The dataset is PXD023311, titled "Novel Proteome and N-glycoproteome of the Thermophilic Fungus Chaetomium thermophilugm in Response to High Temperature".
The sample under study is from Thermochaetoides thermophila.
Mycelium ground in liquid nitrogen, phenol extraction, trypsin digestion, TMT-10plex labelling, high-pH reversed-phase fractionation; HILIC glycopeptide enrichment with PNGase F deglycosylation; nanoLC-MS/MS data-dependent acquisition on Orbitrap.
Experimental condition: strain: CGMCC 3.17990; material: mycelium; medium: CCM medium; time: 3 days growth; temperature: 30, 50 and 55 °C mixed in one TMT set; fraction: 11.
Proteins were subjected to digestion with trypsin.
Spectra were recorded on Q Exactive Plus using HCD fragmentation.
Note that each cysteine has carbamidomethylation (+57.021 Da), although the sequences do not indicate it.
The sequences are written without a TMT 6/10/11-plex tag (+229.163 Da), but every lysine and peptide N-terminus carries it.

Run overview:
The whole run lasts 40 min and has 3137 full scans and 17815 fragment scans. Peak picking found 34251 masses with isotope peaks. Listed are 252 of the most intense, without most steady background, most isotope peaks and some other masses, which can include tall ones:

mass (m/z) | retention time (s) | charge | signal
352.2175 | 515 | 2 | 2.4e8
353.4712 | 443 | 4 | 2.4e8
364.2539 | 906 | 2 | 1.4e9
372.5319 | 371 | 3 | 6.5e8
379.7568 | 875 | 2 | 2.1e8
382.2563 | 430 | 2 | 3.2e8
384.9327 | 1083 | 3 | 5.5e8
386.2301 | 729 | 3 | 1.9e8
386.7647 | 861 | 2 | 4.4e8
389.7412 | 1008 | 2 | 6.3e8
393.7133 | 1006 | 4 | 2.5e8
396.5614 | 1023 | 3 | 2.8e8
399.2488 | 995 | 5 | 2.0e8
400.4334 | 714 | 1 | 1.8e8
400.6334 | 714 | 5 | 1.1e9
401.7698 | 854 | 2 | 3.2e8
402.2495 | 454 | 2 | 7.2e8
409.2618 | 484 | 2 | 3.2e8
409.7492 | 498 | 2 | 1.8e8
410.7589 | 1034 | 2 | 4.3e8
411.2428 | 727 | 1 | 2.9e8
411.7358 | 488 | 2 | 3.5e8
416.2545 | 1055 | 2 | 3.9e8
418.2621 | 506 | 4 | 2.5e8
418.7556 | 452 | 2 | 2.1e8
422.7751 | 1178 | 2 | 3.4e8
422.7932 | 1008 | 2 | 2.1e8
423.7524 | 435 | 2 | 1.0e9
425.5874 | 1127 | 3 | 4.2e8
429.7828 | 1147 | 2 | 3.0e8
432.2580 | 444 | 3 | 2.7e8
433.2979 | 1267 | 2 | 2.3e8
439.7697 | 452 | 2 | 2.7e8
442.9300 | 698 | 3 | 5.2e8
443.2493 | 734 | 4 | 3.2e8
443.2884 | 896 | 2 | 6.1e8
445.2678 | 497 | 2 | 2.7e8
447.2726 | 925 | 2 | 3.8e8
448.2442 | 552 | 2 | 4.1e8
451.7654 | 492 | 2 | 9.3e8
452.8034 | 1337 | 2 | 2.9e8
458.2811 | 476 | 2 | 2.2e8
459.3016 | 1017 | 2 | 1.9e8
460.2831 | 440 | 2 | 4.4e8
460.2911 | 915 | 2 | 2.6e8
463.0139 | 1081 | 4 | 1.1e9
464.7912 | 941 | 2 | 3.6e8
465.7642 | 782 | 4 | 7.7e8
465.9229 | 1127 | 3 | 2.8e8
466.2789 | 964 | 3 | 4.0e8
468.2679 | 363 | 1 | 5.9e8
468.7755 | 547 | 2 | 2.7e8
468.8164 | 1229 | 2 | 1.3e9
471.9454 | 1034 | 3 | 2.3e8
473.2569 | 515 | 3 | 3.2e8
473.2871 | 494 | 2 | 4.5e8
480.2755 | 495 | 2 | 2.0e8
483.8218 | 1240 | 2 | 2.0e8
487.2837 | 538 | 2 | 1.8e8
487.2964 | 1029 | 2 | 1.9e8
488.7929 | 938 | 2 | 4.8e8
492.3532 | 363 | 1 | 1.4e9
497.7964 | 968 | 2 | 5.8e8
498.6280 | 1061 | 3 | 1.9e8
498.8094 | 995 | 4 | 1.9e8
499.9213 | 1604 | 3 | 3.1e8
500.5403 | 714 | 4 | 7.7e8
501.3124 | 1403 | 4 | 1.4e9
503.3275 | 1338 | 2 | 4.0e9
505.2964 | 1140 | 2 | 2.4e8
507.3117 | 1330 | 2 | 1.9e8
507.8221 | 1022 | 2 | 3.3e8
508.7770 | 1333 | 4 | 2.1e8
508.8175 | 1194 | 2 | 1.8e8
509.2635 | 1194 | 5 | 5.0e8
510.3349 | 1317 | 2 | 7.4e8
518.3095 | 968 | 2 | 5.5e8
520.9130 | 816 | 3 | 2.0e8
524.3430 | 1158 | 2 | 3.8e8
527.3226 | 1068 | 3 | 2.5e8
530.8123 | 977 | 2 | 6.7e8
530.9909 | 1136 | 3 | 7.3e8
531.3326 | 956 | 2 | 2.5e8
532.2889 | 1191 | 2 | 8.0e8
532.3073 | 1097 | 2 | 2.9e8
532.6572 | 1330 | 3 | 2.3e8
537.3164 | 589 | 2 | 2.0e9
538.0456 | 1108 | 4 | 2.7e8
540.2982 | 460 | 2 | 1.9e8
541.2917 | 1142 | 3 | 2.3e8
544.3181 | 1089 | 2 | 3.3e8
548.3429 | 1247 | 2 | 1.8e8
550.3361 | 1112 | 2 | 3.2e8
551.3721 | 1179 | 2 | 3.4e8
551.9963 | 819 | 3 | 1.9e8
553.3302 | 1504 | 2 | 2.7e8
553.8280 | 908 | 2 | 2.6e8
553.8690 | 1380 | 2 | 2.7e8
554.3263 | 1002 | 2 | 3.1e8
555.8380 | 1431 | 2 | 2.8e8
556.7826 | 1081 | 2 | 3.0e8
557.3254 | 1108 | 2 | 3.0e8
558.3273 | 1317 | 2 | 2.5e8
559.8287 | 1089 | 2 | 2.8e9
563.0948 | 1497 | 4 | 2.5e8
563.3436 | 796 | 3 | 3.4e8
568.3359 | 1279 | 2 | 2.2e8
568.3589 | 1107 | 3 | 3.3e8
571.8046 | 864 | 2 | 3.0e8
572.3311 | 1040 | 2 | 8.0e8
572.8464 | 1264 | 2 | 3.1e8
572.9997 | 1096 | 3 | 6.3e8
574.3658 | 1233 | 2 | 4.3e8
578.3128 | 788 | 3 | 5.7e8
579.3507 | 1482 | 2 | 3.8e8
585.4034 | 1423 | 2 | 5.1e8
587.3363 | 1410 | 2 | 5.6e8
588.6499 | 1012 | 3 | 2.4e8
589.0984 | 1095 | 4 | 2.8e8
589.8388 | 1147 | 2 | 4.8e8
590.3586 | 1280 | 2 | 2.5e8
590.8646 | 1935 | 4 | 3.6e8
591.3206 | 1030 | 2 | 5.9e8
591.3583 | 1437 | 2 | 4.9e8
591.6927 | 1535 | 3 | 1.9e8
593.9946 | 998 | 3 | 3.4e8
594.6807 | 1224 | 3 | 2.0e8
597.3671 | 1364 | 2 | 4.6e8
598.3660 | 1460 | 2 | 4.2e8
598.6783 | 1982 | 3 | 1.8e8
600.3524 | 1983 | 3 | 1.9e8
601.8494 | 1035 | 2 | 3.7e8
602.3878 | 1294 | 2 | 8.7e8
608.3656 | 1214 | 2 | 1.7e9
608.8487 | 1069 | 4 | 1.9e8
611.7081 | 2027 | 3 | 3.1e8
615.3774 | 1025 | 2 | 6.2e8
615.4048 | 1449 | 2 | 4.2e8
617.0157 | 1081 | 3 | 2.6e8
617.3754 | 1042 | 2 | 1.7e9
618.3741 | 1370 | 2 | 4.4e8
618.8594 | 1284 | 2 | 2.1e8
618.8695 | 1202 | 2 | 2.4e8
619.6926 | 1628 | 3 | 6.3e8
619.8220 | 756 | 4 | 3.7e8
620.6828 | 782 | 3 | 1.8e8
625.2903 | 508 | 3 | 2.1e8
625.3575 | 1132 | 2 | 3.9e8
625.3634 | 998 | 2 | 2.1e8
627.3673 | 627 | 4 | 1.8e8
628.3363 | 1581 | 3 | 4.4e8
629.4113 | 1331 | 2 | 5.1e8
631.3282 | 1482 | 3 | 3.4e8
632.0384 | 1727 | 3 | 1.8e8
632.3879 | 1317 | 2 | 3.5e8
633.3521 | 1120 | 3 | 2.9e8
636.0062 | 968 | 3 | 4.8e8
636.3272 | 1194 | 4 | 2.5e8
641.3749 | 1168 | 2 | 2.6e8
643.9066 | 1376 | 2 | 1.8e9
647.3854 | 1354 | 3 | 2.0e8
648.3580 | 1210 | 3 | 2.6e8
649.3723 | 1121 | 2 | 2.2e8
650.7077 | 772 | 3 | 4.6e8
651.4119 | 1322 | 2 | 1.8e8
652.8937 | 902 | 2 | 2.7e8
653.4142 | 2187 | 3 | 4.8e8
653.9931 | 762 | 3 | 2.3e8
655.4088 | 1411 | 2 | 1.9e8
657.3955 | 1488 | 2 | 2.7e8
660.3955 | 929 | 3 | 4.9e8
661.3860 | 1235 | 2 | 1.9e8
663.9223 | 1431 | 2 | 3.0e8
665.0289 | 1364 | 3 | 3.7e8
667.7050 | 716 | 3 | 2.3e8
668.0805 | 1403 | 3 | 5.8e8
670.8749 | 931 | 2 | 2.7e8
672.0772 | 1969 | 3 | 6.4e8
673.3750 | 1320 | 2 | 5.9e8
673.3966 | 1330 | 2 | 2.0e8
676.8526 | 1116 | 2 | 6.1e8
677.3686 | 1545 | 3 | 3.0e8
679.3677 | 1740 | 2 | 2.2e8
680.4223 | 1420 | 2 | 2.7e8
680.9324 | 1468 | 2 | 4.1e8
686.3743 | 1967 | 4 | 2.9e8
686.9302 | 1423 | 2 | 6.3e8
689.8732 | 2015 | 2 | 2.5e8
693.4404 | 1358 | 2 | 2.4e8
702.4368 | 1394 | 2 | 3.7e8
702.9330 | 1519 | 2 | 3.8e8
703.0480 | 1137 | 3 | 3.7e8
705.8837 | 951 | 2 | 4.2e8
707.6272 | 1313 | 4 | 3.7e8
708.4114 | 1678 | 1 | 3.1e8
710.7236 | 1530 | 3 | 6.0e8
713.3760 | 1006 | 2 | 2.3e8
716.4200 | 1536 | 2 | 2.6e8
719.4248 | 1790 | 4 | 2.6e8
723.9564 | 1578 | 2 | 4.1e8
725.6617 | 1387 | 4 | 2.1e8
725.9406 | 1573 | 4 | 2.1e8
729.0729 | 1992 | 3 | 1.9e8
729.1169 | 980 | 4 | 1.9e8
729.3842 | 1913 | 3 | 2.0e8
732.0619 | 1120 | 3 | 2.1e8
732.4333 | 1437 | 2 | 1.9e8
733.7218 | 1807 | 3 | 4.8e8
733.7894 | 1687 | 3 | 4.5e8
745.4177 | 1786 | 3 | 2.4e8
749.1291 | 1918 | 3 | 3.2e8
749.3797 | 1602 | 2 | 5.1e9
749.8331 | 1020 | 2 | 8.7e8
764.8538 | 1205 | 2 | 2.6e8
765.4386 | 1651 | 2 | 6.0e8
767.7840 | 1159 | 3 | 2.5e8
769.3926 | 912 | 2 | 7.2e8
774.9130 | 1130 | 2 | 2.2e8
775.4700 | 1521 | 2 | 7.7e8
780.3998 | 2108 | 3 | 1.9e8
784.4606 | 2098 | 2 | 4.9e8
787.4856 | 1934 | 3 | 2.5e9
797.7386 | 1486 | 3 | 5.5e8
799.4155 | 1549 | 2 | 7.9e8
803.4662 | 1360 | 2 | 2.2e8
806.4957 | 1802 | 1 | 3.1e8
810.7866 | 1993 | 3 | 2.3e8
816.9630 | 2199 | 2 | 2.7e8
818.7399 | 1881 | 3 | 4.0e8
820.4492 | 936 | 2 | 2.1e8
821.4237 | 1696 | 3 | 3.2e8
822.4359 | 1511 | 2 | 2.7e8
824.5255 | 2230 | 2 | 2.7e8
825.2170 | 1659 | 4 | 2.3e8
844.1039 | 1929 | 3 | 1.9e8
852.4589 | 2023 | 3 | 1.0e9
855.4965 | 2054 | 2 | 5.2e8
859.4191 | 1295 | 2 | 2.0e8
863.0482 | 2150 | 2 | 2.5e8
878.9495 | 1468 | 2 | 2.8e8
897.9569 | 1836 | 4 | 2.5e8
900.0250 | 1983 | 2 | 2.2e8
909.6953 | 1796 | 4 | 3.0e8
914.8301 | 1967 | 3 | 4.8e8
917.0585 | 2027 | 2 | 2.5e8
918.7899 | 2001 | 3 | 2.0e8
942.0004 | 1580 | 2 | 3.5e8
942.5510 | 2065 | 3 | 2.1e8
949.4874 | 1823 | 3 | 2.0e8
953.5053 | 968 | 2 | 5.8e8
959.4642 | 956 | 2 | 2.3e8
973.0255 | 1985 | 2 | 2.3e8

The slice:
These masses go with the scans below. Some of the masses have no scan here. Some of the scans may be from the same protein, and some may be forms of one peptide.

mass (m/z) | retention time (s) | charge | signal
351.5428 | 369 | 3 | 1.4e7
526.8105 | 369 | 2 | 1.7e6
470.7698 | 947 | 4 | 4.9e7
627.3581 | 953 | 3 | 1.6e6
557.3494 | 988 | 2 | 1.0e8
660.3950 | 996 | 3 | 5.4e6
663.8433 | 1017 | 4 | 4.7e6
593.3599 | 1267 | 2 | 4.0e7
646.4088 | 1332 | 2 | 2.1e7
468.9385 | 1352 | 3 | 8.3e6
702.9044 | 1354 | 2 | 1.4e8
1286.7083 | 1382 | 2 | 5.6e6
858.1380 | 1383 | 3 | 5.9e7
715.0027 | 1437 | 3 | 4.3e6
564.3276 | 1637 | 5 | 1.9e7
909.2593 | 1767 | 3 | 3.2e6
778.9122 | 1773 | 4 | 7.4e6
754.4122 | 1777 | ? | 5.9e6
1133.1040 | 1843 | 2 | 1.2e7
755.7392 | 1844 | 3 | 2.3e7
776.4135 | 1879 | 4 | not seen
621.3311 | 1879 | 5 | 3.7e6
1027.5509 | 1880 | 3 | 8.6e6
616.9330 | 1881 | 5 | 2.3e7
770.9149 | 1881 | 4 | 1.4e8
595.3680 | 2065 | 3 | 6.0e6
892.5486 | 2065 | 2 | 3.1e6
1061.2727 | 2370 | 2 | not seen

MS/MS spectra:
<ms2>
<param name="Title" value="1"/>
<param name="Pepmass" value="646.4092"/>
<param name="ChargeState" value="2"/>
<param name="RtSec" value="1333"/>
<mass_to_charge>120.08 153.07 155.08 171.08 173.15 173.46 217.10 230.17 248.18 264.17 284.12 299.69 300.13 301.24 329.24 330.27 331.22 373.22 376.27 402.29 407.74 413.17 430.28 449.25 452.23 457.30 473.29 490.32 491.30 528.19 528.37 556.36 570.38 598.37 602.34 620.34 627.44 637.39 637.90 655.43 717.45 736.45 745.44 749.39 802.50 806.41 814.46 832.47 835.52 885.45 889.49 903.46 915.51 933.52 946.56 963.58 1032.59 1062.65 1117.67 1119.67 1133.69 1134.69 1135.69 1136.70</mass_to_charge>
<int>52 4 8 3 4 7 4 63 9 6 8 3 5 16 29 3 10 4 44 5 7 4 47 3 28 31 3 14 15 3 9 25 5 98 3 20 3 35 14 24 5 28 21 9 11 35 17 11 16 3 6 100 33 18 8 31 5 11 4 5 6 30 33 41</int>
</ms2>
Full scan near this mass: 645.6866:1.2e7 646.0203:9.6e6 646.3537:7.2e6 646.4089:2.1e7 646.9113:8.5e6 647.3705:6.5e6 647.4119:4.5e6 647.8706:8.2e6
Proposed peptide: VQVVFNK
Conf.: confident, 99%
Lower-ranked matches: none in contention
Fragment annotation:
376.27: y1+
490.32: y2+
637.39: y3+
736.45: y4+
835.52: y5+
963.58: y6+
329.24: b1+
457.30: b2+
556.36: b3+
655.43: b4+
802.50: b5+
473.29: y2-NH3+
946.56: y6-NH3+
301.24: a1+
528.37: a3+
627.44: a4+
637.90: parent-NH3++
120.08: imm(F)
230.17: tag ion
Likely co-fragmented peptide: TVPAFSTVPGEEDK (3+, m/z 645.69): b2+ 430.28, y2+ 491.30, b4+ 598.37, y3+ 620.34, b5+ 745.44, y4+ 749.39, y5+ 806.41, b6+ 832.47, y6+ 903.46, b7+ 933.52, b8+ 1032.59

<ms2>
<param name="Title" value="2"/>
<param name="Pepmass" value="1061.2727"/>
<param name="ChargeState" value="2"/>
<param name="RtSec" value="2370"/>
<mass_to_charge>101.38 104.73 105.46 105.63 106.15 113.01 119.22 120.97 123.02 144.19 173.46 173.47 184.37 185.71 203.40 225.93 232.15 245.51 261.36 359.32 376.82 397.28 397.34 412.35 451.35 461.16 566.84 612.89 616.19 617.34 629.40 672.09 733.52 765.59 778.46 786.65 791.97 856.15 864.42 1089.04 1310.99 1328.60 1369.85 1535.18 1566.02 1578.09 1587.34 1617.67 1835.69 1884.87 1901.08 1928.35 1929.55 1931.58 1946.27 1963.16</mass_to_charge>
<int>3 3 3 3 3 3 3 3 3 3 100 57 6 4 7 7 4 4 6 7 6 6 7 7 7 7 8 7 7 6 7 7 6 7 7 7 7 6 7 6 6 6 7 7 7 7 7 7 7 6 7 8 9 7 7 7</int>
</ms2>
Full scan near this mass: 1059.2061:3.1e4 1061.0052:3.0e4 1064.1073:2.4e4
Proposed peptide: no reliable match

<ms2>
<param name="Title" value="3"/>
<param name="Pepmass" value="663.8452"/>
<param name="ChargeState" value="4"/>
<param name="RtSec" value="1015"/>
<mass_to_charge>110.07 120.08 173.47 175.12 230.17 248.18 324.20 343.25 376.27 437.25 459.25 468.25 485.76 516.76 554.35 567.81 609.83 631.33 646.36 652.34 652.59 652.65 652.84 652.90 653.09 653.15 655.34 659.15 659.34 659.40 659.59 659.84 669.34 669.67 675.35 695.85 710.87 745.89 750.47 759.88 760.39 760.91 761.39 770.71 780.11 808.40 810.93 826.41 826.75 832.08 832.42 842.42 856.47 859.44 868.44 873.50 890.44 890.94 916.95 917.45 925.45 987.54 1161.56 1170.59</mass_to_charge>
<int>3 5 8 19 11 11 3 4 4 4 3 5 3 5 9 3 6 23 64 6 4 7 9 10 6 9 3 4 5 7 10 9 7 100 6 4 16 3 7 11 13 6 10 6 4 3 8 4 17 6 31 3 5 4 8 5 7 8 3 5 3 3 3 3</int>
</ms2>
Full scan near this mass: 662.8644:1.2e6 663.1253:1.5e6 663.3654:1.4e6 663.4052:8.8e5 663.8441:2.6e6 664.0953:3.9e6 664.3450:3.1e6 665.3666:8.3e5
Proposed peptide: LTSDDRDTVASQFNPEKDR
Conf.: confident, 99%
Lower-ranked matches: none in contention
Fragment annotation:
175.12: y1+
324.20: y3++
873.50: y5+
437.25: y5++
987.54: y6+
567.81: y7++
675.35: y9++
710.87: y10++
810.93: y12++
868.44: y13++
631.33: y14+++
669.67: y15+++
770.71: y18+++
343.25: b1+
646.36: b4+
761.39: b5+
459.25: b6++
516.76: b7++
652.34: b10++
695.85: b11++
759.88: b12++
890.44: b14++
826.75: b18+++
856.47: y5-NH3+
485.76: y6-NH3++
859.44: y13-H2O++
659.34: parent-H2O++++
659.59: parent-NH3++++
120.08: imm(F)
230.17: tag ion
652.84: b10++ 13C
659.84: parent-NH3++++ 13C
890.94: b14++ 13C

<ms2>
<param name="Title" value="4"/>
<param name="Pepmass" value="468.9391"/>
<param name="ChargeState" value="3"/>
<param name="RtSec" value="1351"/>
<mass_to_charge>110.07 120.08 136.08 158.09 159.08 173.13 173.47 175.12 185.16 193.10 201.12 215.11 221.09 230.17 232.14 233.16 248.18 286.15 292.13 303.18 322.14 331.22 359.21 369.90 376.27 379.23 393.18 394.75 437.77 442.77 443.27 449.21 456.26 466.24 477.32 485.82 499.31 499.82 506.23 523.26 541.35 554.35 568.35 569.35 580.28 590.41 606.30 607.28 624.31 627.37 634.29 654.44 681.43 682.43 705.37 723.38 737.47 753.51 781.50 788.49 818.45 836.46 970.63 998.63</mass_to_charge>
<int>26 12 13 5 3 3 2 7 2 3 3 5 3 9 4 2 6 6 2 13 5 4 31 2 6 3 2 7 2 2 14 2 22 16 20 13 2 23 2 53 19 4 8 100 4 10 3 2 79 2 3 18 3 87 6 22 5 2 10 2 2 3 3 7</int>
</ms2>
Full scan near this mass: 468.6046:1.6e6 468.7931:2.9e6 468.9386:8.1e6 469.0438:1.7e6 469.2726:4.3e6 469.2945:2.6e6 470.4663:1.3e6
Proposed peptide: EPLLVTGYAGR
Conf.: confident, 99%
Lower-ranked matches: none in contention
Fragment annotation:
175.12: y1+
232.14: y2+
303.18: y3+
466.24: y4+
523.26: y5+
624.31: y6+
723.38: y7+
836.46: y8+
359.21: b1+
456.26: b2+
569.35: b3+
682.43: b4+
781.50: b5+
158.09: y1-NH3+
215.11: y2-NH3+
286.15: y3-NH3+
449.21: y4-NH3+
506.23: y5-NH3+
606.30: y6-H2O+
607.28: y6-NH3+
705.37: y7-H2O+
818.45: y8-H2O+
331.22: a1+
541.35: a3+
654.44: a4+
753.51: a5+
159.08: internal TG
173.13: internal VT-CO
193.10: internal GY-CO
201.12: internal VT
221.09: internal GY
292.13: internal GYA
322.14: internal TGY
393.18: internal TGYA
136.08: imm(Y)
230.17: tag ion

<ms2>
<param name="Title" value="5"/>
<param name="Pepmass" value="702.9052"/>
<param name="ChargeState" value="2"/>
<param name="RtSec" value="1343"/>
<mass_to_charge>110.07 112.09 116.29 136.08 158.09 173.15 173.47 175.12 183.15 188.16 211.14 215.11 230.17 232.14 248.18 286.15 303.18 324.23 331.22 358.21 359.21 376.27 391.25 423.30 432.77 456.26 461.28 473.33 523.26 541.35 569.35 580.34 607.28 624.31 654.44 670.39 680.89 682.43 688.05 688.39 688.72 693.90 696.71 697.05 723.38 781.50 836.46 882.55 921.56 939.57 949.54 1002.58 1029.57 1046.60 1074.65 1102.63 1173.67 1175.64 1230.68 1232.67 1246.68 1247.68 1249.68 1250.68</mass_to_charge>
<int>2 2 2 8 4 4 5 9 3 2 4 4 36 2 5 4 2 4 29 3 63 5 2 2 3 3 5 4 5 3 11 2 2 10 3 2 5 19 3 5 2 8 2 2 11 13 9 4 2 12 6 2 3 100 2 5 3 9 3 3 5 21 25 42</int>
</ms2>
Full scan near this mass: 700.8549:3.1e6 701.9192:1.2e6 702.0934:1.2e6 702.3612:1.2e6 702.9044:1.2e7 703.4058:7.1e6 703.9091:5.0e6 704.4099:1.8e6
Same neutral mass as scan 4, in a different charge state and at about the same time. Recurring here: scan 4's b5+, y1+, y2+, y3+, y5+, y6+, y7+ and y8+.
Proposed peptide: EPLLVTGYAGR
Conf.: confident, 99%
Lower-ranked matches: none in contention
Fragment annotation:
175.12: y1+
232.14: y2+
303.18: y3+
523.26: y5+
624.31: y6+
723.38: y7+
836.46: y8+
949.54: y9+
1046.60: y10+
359.21: b1+
456.26: b2+
569.35: b3+
682.43: b4+
781.50: b5+
882.55: b6+
939.57: b7+
1102.63: b8+
1173.67: b9+
158.09: y1-NH3+
215.11: y2-NH3+
286.15: y3-NH3+
607.28: y6-NH3+
1029.57: y10-NH3+
921.56: b7-H2O+
331.22: a1+
541.35: a3+
654.44: a4+
693.90: parent-H2O++
183.15: internal PL-CO
211.14: internal PL
324.23: internal PLL
423.30: internal PLLV
112.09: imm(R-NH3)
136.08: imm(Y)
230.17: tag ion

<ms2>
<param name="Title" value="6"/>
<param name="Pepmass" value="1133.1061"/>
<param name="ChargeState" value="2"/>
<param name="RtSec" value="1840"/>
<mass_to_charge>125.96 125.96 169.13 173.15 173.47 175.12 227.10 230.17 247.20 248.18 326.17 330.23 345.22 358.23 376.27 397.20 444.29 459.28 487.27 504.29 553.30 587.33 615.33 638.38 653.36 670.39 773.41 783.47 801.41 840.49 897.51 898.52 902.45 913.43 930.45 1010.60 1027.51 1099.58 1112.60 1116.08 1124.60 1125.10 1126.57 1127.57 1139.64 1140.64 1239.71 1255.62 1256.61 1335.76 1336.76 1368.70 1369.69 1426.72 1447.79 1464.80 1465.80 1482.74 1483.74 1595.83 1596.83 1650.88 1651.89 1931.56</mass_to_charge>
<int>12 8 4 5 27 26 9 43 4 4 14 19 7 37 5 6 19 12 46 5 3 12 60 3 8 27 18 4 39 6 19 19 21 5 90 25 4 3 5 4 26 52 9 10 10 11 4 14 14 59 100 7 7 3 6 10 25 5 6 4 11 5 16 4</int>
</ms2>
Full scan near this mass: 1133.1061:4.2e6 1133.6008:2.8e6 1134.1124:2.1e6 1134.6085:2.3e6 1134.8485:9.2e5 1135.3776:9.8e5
Proposed peptide: QEQWEPVELGGLPEVAVR
Conf.: confident, 99%
Lower-ranked matches: none in contention
Fragment annotation:
175.12: y1+
345.22: y3+
444.29: y4+
670.39: y6+
783.47: y7+
840.49: y8+
897.51: y9+
1010.60: y10+
1139.64: y11+
1335.76: y13+
1464.80: y14+
1650.88: y15+
358.23: b1+
487.27: b2+
615.33: b3+
801.41: b4+
930.45: b5+
1027.51: b6+
1126.57: b7+
1255.62: b8+
1368.70: b9+
1482.74: b11+
1595.83: b12+
653.36: y6-NH3+
913.43: b5-NH3+
330.23: a1+
459.28: a2+
587.33: a3+
773.41: a4+
902.45: a5+
1124.60: parent-NH3++
227.10: internal EP
326.17: internal EPV
397.20: internal GLPE
553.30: internal PVELGG
230.17: tag ion
898.52: y9+ 13C
1125.10: parent-NH3++ 13C
1127.57: b7+ 13C
1140.64: y11+ 13C
1256.61: b8+ 13C
1369.69: b9+ 13C
1483.74: b11+ 13C

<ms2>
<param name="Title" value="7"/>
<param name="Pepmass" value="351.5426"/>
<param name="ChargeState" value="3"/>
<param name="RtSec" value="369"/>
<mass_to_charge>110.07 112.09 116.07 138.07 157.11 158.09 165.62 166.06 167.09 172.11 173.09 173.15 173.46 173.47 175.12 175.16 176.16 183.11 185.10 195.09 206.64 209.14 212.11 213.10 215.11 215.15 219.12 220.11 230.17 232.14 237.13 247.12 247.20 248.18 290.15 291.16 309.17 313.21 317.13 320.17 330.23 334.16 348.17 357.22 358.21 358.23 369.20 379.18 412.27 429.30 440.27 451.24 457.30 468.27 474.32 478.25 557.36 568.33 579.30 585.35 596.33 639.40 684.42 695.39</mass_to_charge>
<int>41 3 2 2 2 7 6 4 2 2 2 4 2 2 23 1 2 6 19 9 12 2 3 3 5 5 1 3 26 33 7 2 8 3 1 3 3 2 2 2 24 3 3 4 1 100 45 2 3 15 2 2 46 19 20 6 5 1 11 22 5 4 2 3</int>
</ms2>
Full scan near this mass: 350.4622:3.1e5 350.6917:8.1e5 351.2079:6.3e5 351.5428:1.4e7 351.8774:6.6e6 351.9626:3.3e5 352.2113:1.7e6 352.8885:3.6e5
Proposed peptide: QVQVHGR
Conf.: confident, 99%
Lower-ranked matches: none in contention
Fragment annotation:
175.12: y1+
232.14: y2+
369.20: y3+
185.10: y3++
468.27: y4+
596.33: y5+
695.39: y6+
358.23: b1+
457.30: b2+
585.35: b3+
684.42: b4+
157.11: y1-H2O+
158.09: y1-NH3+
215.11: y2-NH3+
451.24: y4-NH3+
579.30: y5-NH3+
290.15: y5-NH3++
440.27: b2-NH3+
568.33: b3-NH3+
330.23: a1+
429.30: a2+
557.36: a3+
167.09: internal HG-CO
195.09: internal HG
209.14: internal VH-CO
237.13: internal VH
110.07: imm(H)
112.09: imm(R-NH3)
230.17: tag ion

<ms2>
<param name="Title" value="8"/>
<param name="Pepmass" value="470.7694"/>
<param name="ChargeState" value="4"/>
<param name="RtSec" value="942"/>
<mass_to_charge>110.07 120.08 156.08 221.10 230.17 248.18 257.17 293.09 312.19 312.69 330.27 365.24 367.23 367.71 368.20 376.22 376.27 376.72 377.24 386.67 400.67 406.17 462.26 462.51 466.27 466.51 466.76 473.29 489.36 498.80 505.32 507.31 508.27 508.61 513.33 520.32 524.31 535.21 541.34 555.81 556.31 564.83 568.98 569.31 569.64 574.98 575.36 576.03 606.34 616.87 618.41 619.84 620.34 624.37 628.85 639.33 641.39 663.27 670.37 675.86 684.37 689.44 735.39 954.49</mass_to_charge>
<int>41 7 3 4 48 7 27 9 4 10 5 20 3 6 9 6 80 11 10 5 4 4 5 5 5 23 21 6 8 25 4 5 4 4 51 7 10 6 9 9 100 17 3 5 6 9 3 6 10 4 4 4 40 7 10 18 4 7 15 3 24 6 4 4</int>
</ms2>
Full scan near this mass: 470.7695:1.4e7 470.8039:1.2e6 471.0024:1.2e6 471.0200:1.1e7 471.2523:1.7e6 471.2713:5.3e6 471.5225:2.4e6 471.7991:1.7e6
Proposed peptide: FFDKDQQHK
Conf.: confident, 99%
Lower-ranked matches: none in contention
Fragment annotation:
376.27: y1+
513.33: y2+
257.17: y2++
641.39: y3+
377.24: b1+
524.31: b2+
639.33: b3+
498.80: b4++
556.31: b5++
620.34: b6++
684.37: b7++
624.37: y3-NH3+
312.69: y3-NH3++
376.72: y4-NH3++
670.37: y7-NH3++
675.86: b7-NH3++
466.27: parent-H2O++++
466.51: parent-NH3++++
473.29: internal DK
110.07: imm(H)
120.08: imm(F)
230.17: tag ion
466.76: parent-NH3++++ 13C

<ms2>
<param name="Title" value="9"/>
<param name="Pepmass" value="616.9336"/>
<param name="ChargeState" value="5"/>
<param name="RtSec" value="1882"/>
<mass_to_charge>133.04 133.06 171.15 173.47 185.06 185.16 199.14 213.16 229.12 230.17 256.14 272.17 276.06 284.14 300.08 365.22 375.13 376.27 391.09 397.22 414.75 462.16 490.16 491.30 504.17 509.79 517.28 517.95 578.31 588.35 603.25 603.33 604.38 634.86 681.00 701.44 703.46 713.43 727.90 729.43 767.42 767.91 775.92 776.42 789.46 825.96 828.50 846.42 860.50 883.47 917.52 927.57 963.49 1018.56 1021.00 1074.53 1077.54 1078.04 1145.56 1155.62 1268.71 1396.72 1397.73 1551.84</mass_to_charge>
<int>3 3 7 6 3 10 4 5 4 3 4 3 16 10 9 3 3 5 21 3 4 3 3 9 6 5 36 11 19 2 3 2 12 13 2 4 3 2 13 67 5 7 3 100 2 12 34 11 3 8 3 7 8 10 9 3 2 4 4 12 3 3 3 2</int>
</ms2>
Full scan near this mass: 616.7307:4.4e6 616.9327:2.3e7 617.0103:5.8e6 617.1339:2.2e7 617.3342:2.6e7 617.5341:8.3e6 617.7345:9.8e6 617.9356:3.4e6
Proposed peptide: TADVIVVLDCDVPWIHTQCKPR
Conf.: confident, 99%
Lower-ranked matches: none in contention
Fragment annotation:
272.17: y2+
789.46: y4+
917.52: y5+
1018.56: y6+
509.79: y6++
1155.62: y7+
578.31: y7++
1268.71: y8+
634.86: y8++
727.90: y9++
1551.84: y10+
776.42: y10++
517.95: y10+++
825.96: y11++
883.47: y12++
963.49: y13++
1021.00: y14++
681.00: y14+++
1077.54: y15++
517.28: b3+
729.43: b5+
828.50: b6+
927.57: b7+
767.42: y10-H2O++
767.91: y10-NH3++
1396.72: b20-NH3++
701.44: a5+
171.15: internal VV-CO
185.16: internal VI-CO
199.14: internal VV
213.16: internal VI
229.12: internal LD
256.14: internal PW-CO
276.06: internal DC
284.14: internal PW
375.13: internal CDV
391.09: internal DCD
397.22: internal PWI
490.16: internal DCDV
504.17: internal LDCD
133.04: imm(C(cam))
230.17: tag ion
1078.04: y15++ 13C

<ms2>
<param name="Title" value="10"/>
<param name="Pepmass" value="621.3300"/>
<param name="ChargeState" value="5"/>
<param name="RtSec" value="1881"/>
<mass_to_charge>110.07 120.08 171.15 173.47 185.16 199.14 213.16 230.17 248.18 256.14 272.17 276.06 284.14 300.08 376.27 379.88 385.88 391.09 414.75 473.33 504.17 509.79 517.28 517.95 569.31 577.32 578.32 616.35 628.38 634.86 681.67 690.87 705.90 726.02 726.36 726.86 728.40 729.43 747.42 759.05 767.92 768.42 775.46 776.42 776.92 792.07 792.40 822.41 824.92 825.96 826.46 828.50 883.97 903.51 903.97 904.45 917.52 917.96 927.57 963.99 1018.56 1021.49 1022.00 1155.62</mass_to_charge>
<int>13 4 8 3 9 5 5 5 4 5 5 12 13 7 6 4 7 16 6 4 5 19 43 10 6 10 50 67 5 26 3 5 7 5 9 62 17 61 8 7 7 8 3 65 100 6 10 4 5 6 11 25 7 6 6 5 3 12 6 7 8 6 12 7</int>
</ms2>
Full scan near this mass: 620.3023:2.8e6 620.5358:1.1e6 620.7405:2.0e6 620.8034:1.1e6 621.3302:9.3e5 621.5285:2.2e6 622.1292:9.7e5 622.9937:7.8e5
Relative to scan 9, this peptide measures about 21.98 Da heavier. Shared peaks include scan 9's y6+, y6++, y7+, y7++, y8++, y10++, y10+++ and y11++.
Proposed peptide: TADVIVVLDCDVPWIHTQCKPR plus a sodium ion in place of a proton (+21.982 Da), site not determined
Conf.: fairly confident, 90%
Lower-ranked matches: none in contention
Fragment annotation:
272.17: y2+
917.52: y5+
1018.56: y6+
509.79: y6++
1155.62: y7+
578.32: y7++
385.88: y7+++
634.86: y8++
776.42: y10++
517.95: y10+++
825.96: y11++
726.02: y15+++
759.05: y16+++
792.07: y17+++
517.28: b3+
616.35: b4+
729.43: b5+
828.50: b6+
927.57: b7+
569.31: y7-H2O++
767.92: y10-NH3++
171.15: internal VV-CO
185.16: internal VI-CO
199.14: internal VV
213.16: internal VI
256.14: internal PW-CO
276.06: internal CD
284.14: internal PW
110.07: imm(H)
230.17: tag ion
726.36: y15+++ 13C
768.42: y10-NH3++ 13C
776.92: y10++ 13C
792.40: y17+++ 13C
826.46: y11++ 13C

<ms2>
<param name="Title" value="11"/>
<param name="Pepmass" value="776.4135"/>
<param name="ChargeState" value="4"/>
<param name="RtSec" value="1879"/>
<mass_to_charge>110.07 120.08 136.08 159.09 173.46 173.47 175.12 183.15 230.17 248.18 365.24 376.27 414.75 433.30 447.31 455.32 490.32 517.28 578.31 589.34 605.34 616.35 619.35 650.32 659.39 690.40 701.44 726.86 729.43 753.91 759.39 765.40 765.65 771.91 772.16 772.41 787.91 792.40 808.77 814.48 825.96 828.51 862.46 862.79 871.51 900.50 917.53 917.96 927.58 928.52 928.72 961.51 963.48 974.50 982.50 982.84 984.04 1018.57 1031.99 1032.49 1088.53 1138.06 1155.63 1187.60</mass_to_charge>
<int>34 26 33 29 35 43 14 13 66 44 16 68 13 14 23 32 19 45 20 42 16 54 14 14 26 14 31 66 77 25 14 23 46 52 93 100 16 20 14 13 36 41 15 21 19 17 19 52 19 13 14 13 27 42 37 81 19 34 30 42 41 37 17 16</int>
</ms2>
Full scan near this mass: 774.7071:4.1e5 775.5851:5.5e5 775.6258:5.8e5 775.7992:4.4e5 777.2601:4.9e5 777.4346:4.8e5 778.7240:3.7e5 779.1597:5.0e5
The same neutral mass as scan 10, at another charge and at about the same time. A modification may sit on another residue here, which would move the fragments between the two sites. Recurring here: scan 10's b5+, b6+, b7+, y5+, y6+, y7+, y7++ and y11++.
Proposed peptide: TADVIVVLDCDVPWIHTQCKPR and a sodium ion in place of a proton (+21.982 Da), position not fixed by the fragments
Conf.: fairly confident, 90%
Lower-ranked matches: none in contention
Fragment annotation:
175.12: y1+
917.53: y5+
1018.57: y6+
1155.63: y7+
578.31: y7++
825.96: y11++
1031.99: y14++
1088.53: y15++
1138.06: y16++
1187.60: y17++
862.79: y19+++
517.28: b3+
616.35: b4+
729.43: b5+
828.51: b6+
927.58: b7+
900.50: y5-NH3+
701.44: a5+
771.91: parent-H2O++++
772.16: parent-NH3++++
110.07: imm(H)
159.09: imm(W)
230.17: tag ion
772.41: parent-NH3++++ 13C
1032.49: y14++ 13C

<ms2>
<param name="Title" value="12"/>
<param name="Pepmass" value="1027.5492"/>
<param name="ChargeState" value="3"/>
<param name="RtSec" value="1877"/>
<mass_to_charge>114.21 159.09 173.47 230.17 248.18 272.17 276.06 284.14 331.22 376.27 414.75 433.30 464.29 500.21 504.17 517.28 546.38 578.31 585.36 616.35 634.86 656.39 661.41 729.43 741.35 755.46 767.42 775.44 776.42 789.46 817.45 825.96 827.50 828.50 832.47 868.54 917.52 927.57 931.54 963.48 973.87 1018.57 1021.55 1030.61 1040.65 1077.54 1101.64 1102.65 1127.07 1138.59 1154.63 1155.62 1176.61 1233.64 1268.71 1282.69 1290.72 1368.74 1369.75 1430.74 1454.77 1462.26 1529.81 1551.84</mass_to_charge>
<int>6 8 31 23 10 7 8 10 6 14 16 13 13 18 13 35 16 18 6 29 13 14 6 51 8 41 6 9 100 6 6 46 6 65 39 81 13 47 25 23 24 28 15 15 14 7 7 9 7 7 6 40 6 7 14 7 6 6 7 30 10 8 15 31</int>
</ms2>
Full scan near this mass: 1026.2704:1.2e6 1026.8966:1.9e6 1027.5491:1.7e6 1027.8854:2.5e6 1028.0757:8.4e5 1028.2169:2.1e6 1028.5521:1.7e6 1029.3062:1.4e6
The same neutral mass as scan 9, in a different charge state and at about the same time. Recurring here: that scan's y7++, y8+, y8++, y10+, y10++, y11++, y13++ and y15++.
Proposed peptide: TADVIVVLDCDVPWIHTQCKPR
Conf.: confident, 99%
Lower-ranked matches: none in contention
Fragment annotation:
272.17: y2+
789.46: y4+
917.52: y5+
1018.57: y6+
1155.62: y7+
578.31: y7++
1268.71: y8+
634.86: y8++
1454.77: y9+
1551.84: y10+
776.42: y10++
825.96: y11++
963.48: y13++
1077.54: y15++
1127.07: y16++
1176.61: y17++
1282.69: y19++
331.22: b1+
517.28: b3+
616.35: b4+
729.43: b5+
828.50: b6+
927.57: b7+
1040.65: b8+
1430.74: b11+
1529.81: b12+
1138.59: y7-NH3+
767.42: y10-H2O++
817.45: y11-NH3++
1021.55: parent-H2O+++
276.06: internal DC
284.14: internal PW
504.17: internal LDCD
159.09: imm(W)
230.17: tag ion

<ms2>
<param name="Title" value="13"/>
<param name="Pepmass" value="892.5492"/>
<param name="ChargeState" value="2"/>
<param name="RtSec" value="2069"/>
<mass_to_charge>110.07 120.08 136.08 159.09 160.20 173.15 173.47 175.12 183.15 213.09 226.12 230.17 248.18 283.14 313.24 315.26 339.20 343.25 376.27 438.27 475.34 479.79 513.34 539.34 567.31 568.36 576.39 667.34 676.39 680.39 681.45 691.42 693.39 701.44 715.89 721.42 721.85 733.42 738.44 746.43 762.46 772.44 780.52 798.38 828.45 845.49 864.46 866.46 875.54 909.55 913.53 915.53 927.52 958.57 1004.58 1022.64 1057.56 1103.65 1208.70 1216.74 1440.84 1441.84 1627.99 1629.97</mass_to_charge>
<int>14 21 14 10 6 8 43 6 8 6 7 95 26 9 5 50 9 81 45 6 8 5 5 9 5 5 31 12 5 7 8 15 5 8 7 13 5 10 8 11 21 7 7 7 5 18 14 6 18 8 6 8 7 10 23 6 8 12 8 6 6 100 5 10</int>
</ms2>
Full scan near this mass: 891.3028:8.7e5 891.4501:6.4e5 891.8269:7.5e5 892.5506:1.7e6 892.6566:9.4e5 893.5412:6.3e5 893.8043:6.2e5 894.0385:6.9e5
Proposed peptide: IPGALVELAN(+0.98)TVK
Conf.: confident, 99%
Lower-ranked matches: none in contention
Fragment annotation:
376.27: y1+
475.34: y2+
576.39: y3+
691.42: y4+
762.46: y5+
875.54: y6+
438.27: y6++
1004.58: y7+
1103.65: y8+
1216.74: y9+
1441.84: y12+
721.42: y12++
343.25: b1+
568.36: b4+
681.45: b5+
780.52: b6+
909.55: b7+
1022.64: b8+
1208.70: b10+
315.26: a1+
226.12: internal PGA
339.20: internal PGAL
567.31: internal PGALVE
230.17: tag ion

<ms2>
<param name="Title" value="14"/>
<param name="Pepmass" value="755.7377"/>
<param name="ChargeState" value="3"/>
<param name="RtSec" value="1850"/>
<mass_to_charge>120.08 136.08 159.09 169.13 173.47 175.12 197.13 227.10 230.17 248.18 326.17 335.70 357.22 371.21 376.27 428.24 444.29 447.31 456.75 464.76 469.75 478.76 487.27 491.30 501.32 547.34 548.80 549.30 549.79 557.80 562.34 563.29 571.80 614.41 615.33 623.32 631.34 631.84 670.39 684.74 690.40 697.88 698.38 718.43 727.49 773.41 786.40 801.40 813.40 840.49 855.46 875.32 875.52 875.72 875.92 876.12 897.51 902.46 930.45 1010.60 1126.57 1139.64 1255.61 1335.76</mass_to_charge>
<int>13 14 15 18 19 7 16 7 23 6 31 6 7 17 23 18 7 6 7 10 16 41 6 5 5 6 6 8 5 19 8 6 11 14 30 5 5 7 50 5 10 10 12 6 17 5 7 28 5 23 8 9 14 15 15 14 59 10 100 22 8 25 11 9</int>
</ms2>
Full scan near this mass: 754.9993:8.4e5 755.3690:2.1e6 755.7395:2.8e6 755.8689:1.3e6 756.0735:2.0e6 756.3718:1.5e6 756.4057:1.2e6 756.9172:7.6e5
The same neutral mass as scan 6, at another charge and at about the same time. Recurring here: scan 6's y1+, y4+, y6+, y8+, y9+, y10+, y11+ and y13+.
Proposed peptide: QEQWEPVELGGLPEVAVR
Conf.: confident, 99%
Lower-ranked matches: none in contention
Fragment annotation:
175.12: y1+
444.29: y4+
670.39: y6+
335.70: y6++
840.49: y8+
897.51: y9+
1010.60: y10+
1139.64: y11+
1335.76: y13+
487.27: b2+
615.33: b3+
801.40: b4+
930.45: b5+
1126.57: b7+
1255.61: b8+
773.41: a4+
902.46: a5+
169.13: internal PV-CO
197.13: internal PV
227.10: internal EP
326.17: internal EPV
159.09: imm(W)
230.17: tag ion

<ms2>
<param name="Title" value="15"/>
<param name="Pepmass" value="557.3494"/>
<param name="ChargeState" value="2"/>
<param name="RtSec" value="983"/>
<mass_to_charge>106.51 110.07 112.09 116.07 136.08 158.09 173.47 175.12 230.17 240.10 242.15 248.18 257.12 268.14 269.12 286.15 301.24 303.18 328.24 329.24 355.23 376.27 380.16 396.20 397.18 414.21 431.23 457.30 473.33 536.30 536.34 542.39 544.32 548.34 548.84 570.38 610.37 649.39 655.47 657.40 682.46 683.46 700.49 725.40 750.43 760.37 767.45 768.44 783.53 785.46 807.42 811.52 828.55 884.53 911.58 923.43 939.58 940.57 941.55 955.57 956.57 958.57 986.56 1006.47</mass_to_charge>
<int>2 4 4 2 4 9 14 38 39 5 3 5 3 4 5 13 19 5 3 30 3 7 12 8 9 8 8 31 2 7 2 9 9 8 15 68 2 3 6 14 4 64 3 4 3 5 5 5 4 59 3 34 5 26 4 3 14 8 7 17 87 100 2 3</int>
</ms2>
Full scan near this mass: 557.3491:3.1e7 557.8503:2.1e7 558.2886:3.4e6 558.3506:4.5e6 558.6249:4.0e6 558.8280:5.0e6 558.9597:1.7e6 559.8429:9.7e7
Proposed peptide: VQLIQQR
Conf.: confident, 99%
Lower-ranked matches: none in contention
Fragment annotation:
175.12: y1+
303.18: y2+
431.23: y3+
544.32: y4+
657.40: y5+
785.46: y6+
329.24: b1+
457.30: b2+
570.38: b3+
683.46: b4+
811.52: b5+
939.58: b6+
158.09: y1-NH3+
286.15: y2-NH3+
414.21: y3-NH3+
768.44: y6-NH3+
301.24: a1+
542.39: a3+
655.47: a4+
783.53: a5+
911.58: a6+
548.34: parent-H2O++
548.84: parent-NH3++
242.15: internal QL
257.12: internal QQ
355.23: internal QLI
112.09: imm(R-NH3)
230.17: tag ion

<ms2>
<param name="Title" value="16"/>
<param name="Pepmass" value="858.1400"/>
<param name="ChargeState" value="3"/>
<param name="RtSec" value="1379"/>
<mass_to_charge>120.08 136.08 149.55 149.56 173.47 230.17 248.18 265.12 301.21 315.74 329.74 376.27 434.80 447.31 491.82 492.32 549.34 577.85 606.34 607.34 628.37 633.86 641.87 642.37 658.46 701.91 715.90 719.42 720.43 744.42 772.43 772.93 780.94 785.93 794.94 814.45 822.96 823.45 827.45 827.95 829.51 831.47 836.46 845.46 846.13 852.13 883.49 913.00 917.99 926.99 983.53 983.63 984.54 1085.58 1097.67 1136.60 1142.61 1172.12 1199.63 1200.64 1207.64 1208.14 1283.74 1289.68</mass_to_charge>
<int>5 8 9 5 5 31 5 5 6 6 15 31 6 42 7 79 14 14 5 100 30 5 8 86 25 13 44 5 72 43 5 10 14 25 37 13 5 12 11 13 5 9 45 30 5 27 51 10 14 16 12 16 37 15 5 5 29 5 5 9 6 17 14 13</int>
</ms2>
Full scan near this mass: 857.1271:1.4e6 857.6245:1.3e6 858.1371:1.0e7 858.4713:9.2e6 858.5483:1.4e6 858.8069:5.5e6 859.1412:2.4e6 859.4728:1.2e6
Proposed peptide: AKPLDNGEFGTTYLCAK
Conf.: confident, 99%
Lower-ranked matches: none in contention
Fragment annotation:
376.27: y1+
447.31: y2+
607.34: y3+
720.43: y4+
883.49: y5+
984.54: y6+
1085.58: y7+
1142.61: y8+
1289.68: y9+
1136.60: y16++
301.21: b1+
658.46: b2+
329.74: b2++
434.80: b4++
983.63: b5+
492.32: b5++
1097.67: b6+
549.34: b6++
577.85: b7++
1283.74: b8+
642.37: b8++
715.90: b9++
744.42: b10++
794.94: b11++
845.46: b12++
926.99: b13++
983.53: b14++
633.86: b8-NH3++
785.93: b11-H2O++
836.46: b12-H2O++
917.99: b13-H2O++
852.13: parent-H2O+++
265.12: internal TY
120.08: imm(F)
136.08: imm(Y)
230.17: tag ion

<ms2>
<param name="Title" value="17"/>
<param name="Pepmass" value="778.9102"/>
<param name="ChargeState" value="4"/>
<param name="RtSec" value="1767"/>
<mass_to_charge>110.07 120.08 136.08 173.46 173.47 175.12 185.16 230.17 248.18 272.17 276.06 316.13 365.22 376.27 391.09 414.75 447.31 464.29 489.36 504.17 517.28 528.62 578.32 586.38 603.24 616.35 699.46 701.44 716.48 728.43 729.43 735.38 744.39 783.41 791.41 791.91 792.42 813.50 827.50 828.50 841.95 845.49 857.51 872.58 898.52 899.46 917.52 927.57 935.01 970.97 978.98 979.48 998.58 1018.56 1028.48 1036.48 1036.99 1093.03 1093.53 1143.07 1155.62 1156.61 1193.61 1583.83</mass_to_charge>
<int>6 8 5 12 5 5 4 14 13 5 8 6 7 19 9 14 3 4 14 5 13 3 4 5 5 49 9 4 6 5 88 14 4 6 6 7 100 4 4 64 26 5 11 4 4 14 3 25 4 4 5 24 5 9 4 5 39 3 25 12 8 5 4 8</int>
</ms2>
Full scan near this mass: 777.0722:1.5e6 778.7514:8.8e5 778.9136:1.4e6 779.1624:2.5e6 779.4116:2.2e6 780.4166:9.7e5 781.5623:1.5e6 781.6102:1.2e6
Against scan 9, this peptide measures about 31.98 Da heavier. Recurring here: that scan's b5+, b6+, b7+, y2+, y5+, y6+, y7+ and y7++. Shifted by that mass, divided by the ion's charge: that scan's y10+ to 1583.83, y10++ to 792.42, y10+++ to 528.62, y11++ to 841.95, y12++ to 899.46.
Proposed peptide: TADVIVVLDCDVPW(+31.99)IHTQCKPR
Conf.: fairly confident, 85%
Lower-ranked matches: none in contention
Fragment annotation:
175.12: y1+
272.17: y2+
917.52: y5+
1018.56: y6+
1155.62: y7+
578.32: y7++
1583.83: y10+
792.42: y10++
528.62: y10+++
841.95: y11++
899.46: y12++
979.48: y13++
1036.99: y14++
1093.53: y15++
1143.07: y16++
517.28: b3+
616.35: b4+
729.43: b5+
828.50: b6+
927.57: b7+
735.38: y9-NH3++
783.41: y10-H2O++
970.97: y13-NH3++
1028.48: y14-NH3++
701.44: a5+
276.06: internal DC
316.13: internal PW(+31.99)
391.09: internal DCD
504.17: internal LDCD
110.07: imm(H)
230.17: tag ion

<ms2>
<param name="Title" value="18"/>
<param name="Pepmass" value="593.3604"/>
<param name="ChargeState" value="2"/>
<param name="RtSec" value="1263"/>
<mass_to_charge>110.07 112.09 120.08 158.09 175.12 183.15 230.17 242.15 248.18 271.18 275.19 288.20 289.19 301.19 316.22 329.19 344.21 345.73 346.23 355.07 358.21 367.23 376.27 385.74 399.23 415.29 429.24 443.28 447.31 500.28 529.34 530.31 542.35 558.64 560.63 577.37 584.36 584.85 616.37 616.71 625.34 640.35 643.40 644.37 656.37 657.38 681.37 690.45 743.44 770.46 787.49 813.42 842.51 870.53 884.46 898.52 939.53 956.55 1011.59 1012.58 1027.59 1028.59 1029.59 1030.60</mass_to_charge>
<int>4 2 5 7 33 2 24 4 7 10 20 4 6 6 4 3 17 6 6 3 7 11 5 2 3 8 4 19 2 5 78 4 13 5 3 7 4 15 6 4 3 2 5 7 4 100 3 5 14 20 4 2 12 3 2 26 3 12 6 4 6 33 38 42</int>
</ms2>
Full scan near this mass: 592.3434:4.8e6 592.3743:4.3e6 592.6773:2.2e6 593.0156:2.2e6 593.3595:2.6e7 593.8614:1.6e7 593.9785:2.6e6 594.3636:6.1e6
Proposed peptide: NVVDLQLR
Conf.: confident, 99%
Lower-ranked matches: none in contention
Fragment annotation:
175.12: y1+
288.20: y2+
529.34: y4+
644.37: y5+
743.44: y6+
842.51: y7+
344.21: b1+
443.28: b2+
542.35: b3+
657.38: b4+
770.46: b5+
898.52: b6+
1011.59: b7+
158.09: y1-NH3+
271.18: y2-NH3+
399.23: y3-NH3+
640.35: b4-NH3+
316.22: a1+
415.29: a2+
870.53: a6+
584.36: parent-H2O++
584.85: parent-NH3++
242.15: internal LQ
112.09: imm(R-NH3)
230.17: tag ion

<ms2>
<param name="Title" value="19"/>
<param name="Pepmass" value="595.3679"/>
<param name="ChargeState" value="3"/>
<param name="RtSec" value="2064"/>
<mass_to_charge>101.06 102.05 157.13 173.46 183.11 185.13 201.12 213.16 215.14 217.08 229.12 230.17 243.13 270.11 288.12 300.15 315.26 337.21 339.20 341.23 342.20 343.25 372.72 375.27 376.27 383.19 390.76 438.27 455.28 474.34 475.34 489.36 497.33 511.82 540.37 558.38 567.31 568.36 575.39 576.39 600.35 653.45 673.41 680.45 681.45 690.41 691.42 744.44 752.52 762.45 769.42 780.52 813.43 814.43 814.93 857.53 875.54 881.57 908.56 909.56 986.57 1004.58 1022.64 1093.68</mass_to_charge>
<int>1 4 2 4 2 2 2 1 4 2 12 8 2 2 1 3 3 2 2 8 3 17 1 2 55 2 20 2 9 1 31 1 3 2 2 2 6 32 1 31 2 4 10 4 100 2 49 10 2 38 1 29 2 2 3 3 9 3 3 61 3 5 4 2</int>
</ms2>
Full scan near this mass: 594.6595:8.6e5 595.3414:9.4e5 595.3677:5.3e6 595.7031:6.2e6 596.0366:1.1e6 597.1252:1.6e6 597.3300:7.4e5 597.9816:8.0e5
Same neutral mass as scan 13, in a different charge state and at about the same time. Shared peaks include that scan's y1+, y2+, y3+, y4+, y5+, y6+, y6++ and y7+.
Proposed peptide: IPGALVELAN(+0.98)TVK
Conf.: confident, 99%
Lower-ranked matches: none in contention
Fragment annotation:
376.27: y1+
475.34: y2+
576.39: y3+
691.42: y4+
762.45: y5+
875.54: y6+
438.27: y6++
1004.58: y7+
343.25: b1+
497.33: b3+
568.36: b4+
681.45: b5+
780.52: b6+
909.56: b7+
1022.64: b8+
1093.68: b9+
558.38: y3-H2O+
673.41: y4-H2O+
337.21: y4-H2O++
744.44: y5-H2O+
372.72: y5-H2O++
857.53: y6-H2O+
986.57: y7-H2O+
600.35: y9-NH3++
315.26: a1+
540.37: a4+
653.45: a5+
752.52: a6+
881.57: a7+
157.13: internal AL-CO
183.11: internal TV-H2O
185.13: internal AL
201.12: internal TV
213.16: internal LV
215.14: internal EL-CO
217.08: internal N(+0.98)T
229.12: internal VE
243.13: internal EL
270.11: internal AN(+0.98)T-H2O
288.12: internal AN(+0.98)T
300.15: internal LAN(+0.98)
339.20: internal PGAL
342.20: internal LVE
455.28: internal LVEL
567.31: internal PGALVE
102.05: imm(E)
230.17: tag ion

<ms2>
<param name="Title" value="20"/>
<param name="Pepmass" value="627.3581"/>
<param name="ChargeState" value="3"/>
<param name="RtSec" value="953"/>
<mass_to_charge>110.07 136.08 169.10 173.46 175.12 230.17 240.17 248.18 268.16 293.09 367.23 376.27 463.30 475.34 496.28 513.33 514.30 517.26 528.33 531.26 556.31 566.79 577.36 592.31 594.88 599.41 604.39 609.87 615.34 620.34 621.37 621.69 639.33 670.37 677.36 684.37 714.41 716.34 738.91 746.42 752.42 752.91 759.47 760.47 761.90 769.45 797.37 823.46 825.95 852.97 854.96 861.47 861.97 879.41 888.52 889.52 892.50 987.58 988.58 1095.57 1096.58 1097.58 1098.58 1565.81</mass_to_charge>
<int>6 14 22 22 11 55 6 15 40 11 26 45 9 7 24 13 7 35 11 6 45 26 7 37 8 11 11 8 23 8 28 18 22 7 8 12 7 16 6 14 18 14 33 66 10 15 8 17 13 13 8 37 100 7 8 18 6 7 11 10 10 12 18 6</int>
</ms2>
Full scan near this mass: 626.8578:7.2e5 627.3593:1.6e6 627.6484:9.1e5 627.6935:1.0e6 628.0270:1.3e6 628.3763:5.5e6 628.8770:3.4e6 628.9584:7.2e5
Same neutral mass as scan 8, in a different charge state and at about the same time. Recurring here: that scan's b3+, b5++, b6++, b7++, y1+ and y2+.
Proposed peptide: FFDKDQQHK
Conf.: confident, 99%
Lower-ranked matches: none in contention
Fragment annotation:
376.27: y1+
513.33: y2+
769.45: y4+
621.37: y6++
752.42: y8++
639.33: b3+
556.31: b5++
620.34: b6++
684.37: b7++
752.91: b8++
670.37: y7-NH3++
621.69: parent-NH3+++
110.07: imm(H)
230.17: tag ion

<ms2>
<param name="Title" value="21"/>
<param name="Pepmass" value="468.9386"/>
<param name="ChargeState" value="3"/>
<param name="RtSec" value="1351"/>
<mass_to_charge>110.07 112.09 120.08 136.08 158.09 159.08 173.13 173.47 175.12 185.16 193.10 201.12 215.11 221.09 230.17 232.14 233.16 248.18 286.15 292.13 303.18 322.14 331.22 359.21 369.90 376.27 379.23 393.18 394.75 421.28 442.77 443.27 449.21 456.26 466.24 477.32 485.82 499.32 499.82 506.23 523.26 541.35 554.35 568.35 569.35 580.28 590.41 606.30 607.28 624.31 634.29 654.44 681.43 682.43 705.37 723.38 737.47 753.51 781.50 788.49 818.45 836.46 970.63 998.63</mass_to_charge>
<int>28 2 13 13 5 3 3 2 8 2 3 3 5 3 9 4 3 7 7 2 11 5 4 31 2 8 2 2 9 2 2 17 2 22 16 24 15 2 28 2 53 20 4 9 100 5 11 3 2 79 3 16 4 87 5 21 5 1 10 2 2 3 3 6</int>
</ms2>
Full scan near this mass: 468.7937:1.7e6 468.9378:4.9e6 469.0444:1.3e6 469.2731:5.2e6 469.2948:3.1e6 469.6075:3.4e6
Same precursor as scan 4 and at about the same time. Recurring here: scan 4's y1+, y2+, y3+, y4+, y5+, y6+, y7+ and y8+.
Proposed peptide: EPLLVTGYAGR
Conf.: confident, 99%
Lower-ranked matches: none in contention
Fragment annotation:
175.12: y1+
232.14: y2+
303.18: y3+
466.24: y4+
523.26: y5+
624.31: y6+
723.38: y7+
836.46: y8+
359.21: b1+
456.26: b2+
569.35: b3+
682.43: b4+
781.50: b5+
158.09: y1-NH3+
215.11: y2-NH3+
286.15: y3-NH3+
449.21: y4-NH3+
506.23: y5-NH3+
606.30: y6-H2O+
607.28: y6-NH3+
705.37: y7-H2O+
818.45: y8-H2O+
331.22: a1+
541.35: a3+
654.44: a4+
753.51: a5+
159.08: internal TG
173.13: internal VT-CO
193.10: internal GY-CO
201.12: internal VT
221.09: internal GY
292.13: internal GYA
322.14: internal TGY
393.18: internal TGYA
112.09: imm(R-NH3)
136.08: imm(Y)
230.17: tag ion

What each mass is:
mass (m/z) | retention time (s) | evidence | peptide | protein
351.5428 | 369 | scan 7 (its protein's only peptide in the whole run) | QVQVHGR | Mitochondrial-processing peptidase subunit alpha (G0S6M9) (rests on one peptide)
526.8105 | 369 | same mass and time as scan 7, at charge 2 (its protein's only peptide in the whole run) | QVQVHGR | Mitochondrial-processing peptidase subunit alpha (G0S6M9) (rests on one peptide)
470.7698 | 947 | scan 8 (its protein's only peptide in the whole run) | FFDKDQQHK | Fe2OG dioxygenase domain-containing protein (G0SCS9) (rests on one peptide)
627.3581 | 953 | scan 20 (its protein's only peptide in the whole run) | FFDKDQQHK | Fe2OG dioxygenase domain-containing protein (G0SCS9) (rests on one peptide)
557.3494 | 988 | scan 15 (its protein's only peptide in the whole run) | VQLIQQR | MICOS complex subunit MIC60 (G0SHY5) (rests on one peptide)
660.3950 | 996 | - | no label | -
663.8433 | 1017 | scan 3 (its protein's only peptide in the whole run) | LTSDDRDTVASQFNPEKDR | DNA damage-binding protein 1 (G0S7D9) (rests on one peptide)
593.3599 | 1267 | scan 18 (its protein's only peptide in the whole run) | NVVDLQLR | Putative GTP binding protein (G0S131) (rests on one peptide)
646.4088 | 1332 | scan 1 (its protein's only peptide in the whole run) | VQVVFNK | Large ribosomal subunit protein uL3m (G0RZD0) (rests on one peptide)
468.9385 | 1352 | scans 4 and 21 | EPLLVTGYAGR | Putative thiamin pyrophosphate binding protein (G0S3I7)
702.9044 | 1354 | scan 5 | EPLLVTGYAGR | Putative thiamin pyrophosphate binding protein (G0S3I7)
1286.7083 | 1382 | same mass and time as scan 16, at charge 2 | AKPLDNGEFGTTYLCAK | Putative thiamin pyrophosphate binding protein (G0S3I7)
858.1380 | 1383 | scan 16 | AKPLDNGEFGTTYLCAK | Putative thiamin pyrophosphate binding protein (G0S3I7)
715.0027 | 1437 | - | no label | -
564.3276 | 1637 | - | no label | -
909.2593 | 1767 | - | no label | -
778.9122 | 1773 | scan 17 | TADVIVVLDCDVPW(+31.99)IHTQCKPR | Putative thiamin pyrophosphate binding protein (G0S3I7)
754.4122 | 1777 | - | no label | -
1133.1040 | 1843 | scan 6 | QEQWEPVELGGLPEVAVR | Putative thiamin pyrophosphate binding protein (G0S3I7)
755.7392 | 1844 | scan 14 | QEQWEPVELGGLPEVAVR | Putative thiamin pyrophosphate binding protein (G0S3I7)
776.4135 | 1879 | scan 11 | TADVIVVLDCDVPWIHTQCKPR, carrying a sodium ion in place of a proton (+21.982 Da) at an undetermined site | Putative thiamin pyrophosphate binding protein (G0S3I7)
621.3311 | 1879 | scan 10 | TADVIVVLDCDVPWIHTQCKPR + a sodium ion in place of a proton (+21.982 Da) (site open) | Putative thiamin pyrophosphate binding protein (G0S3I7)
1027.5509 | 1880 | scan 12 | TADVIVVLDCDVPWIHTQCKPR | Putative thiamin pyrophosphate binding protein (G0S3I7)
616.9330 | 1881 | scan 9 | TADVIVVLDCDVPWIHTQCKPR | Putative thiamin pyrophosphate binding protein (G0S3I7)
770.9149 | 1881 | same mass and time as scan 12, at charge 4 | TADVIVVLDCDVPWIHTQCKPR | Putative thiamin pyrophosphate binding protein (G0S3I7)
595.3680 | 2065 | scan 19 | IPGALVELAN(+0.98)TVK | Putative thiamin pyrophosphate binding protein (G0S3I7)
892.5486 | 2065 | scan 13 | IPGALVELAN(+0.98)TVK | Putative thiamin pyrophosphate binding protein (G0S3I7)
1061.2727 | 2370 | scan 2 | no label | -

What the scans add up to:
- Scans 4, 5, 6, 9, 10, 11, 12, 13, 14, 16, 17, 19 and 21: 5 peptides of Putative thiamin pyrophosphate binding protein (CTHT_0021400, G0S3I7, Chaetomium thermophilum). These scans cover residues 301-318, 329-339, 343-355, 389-410 and 490-506 of its 699 residues.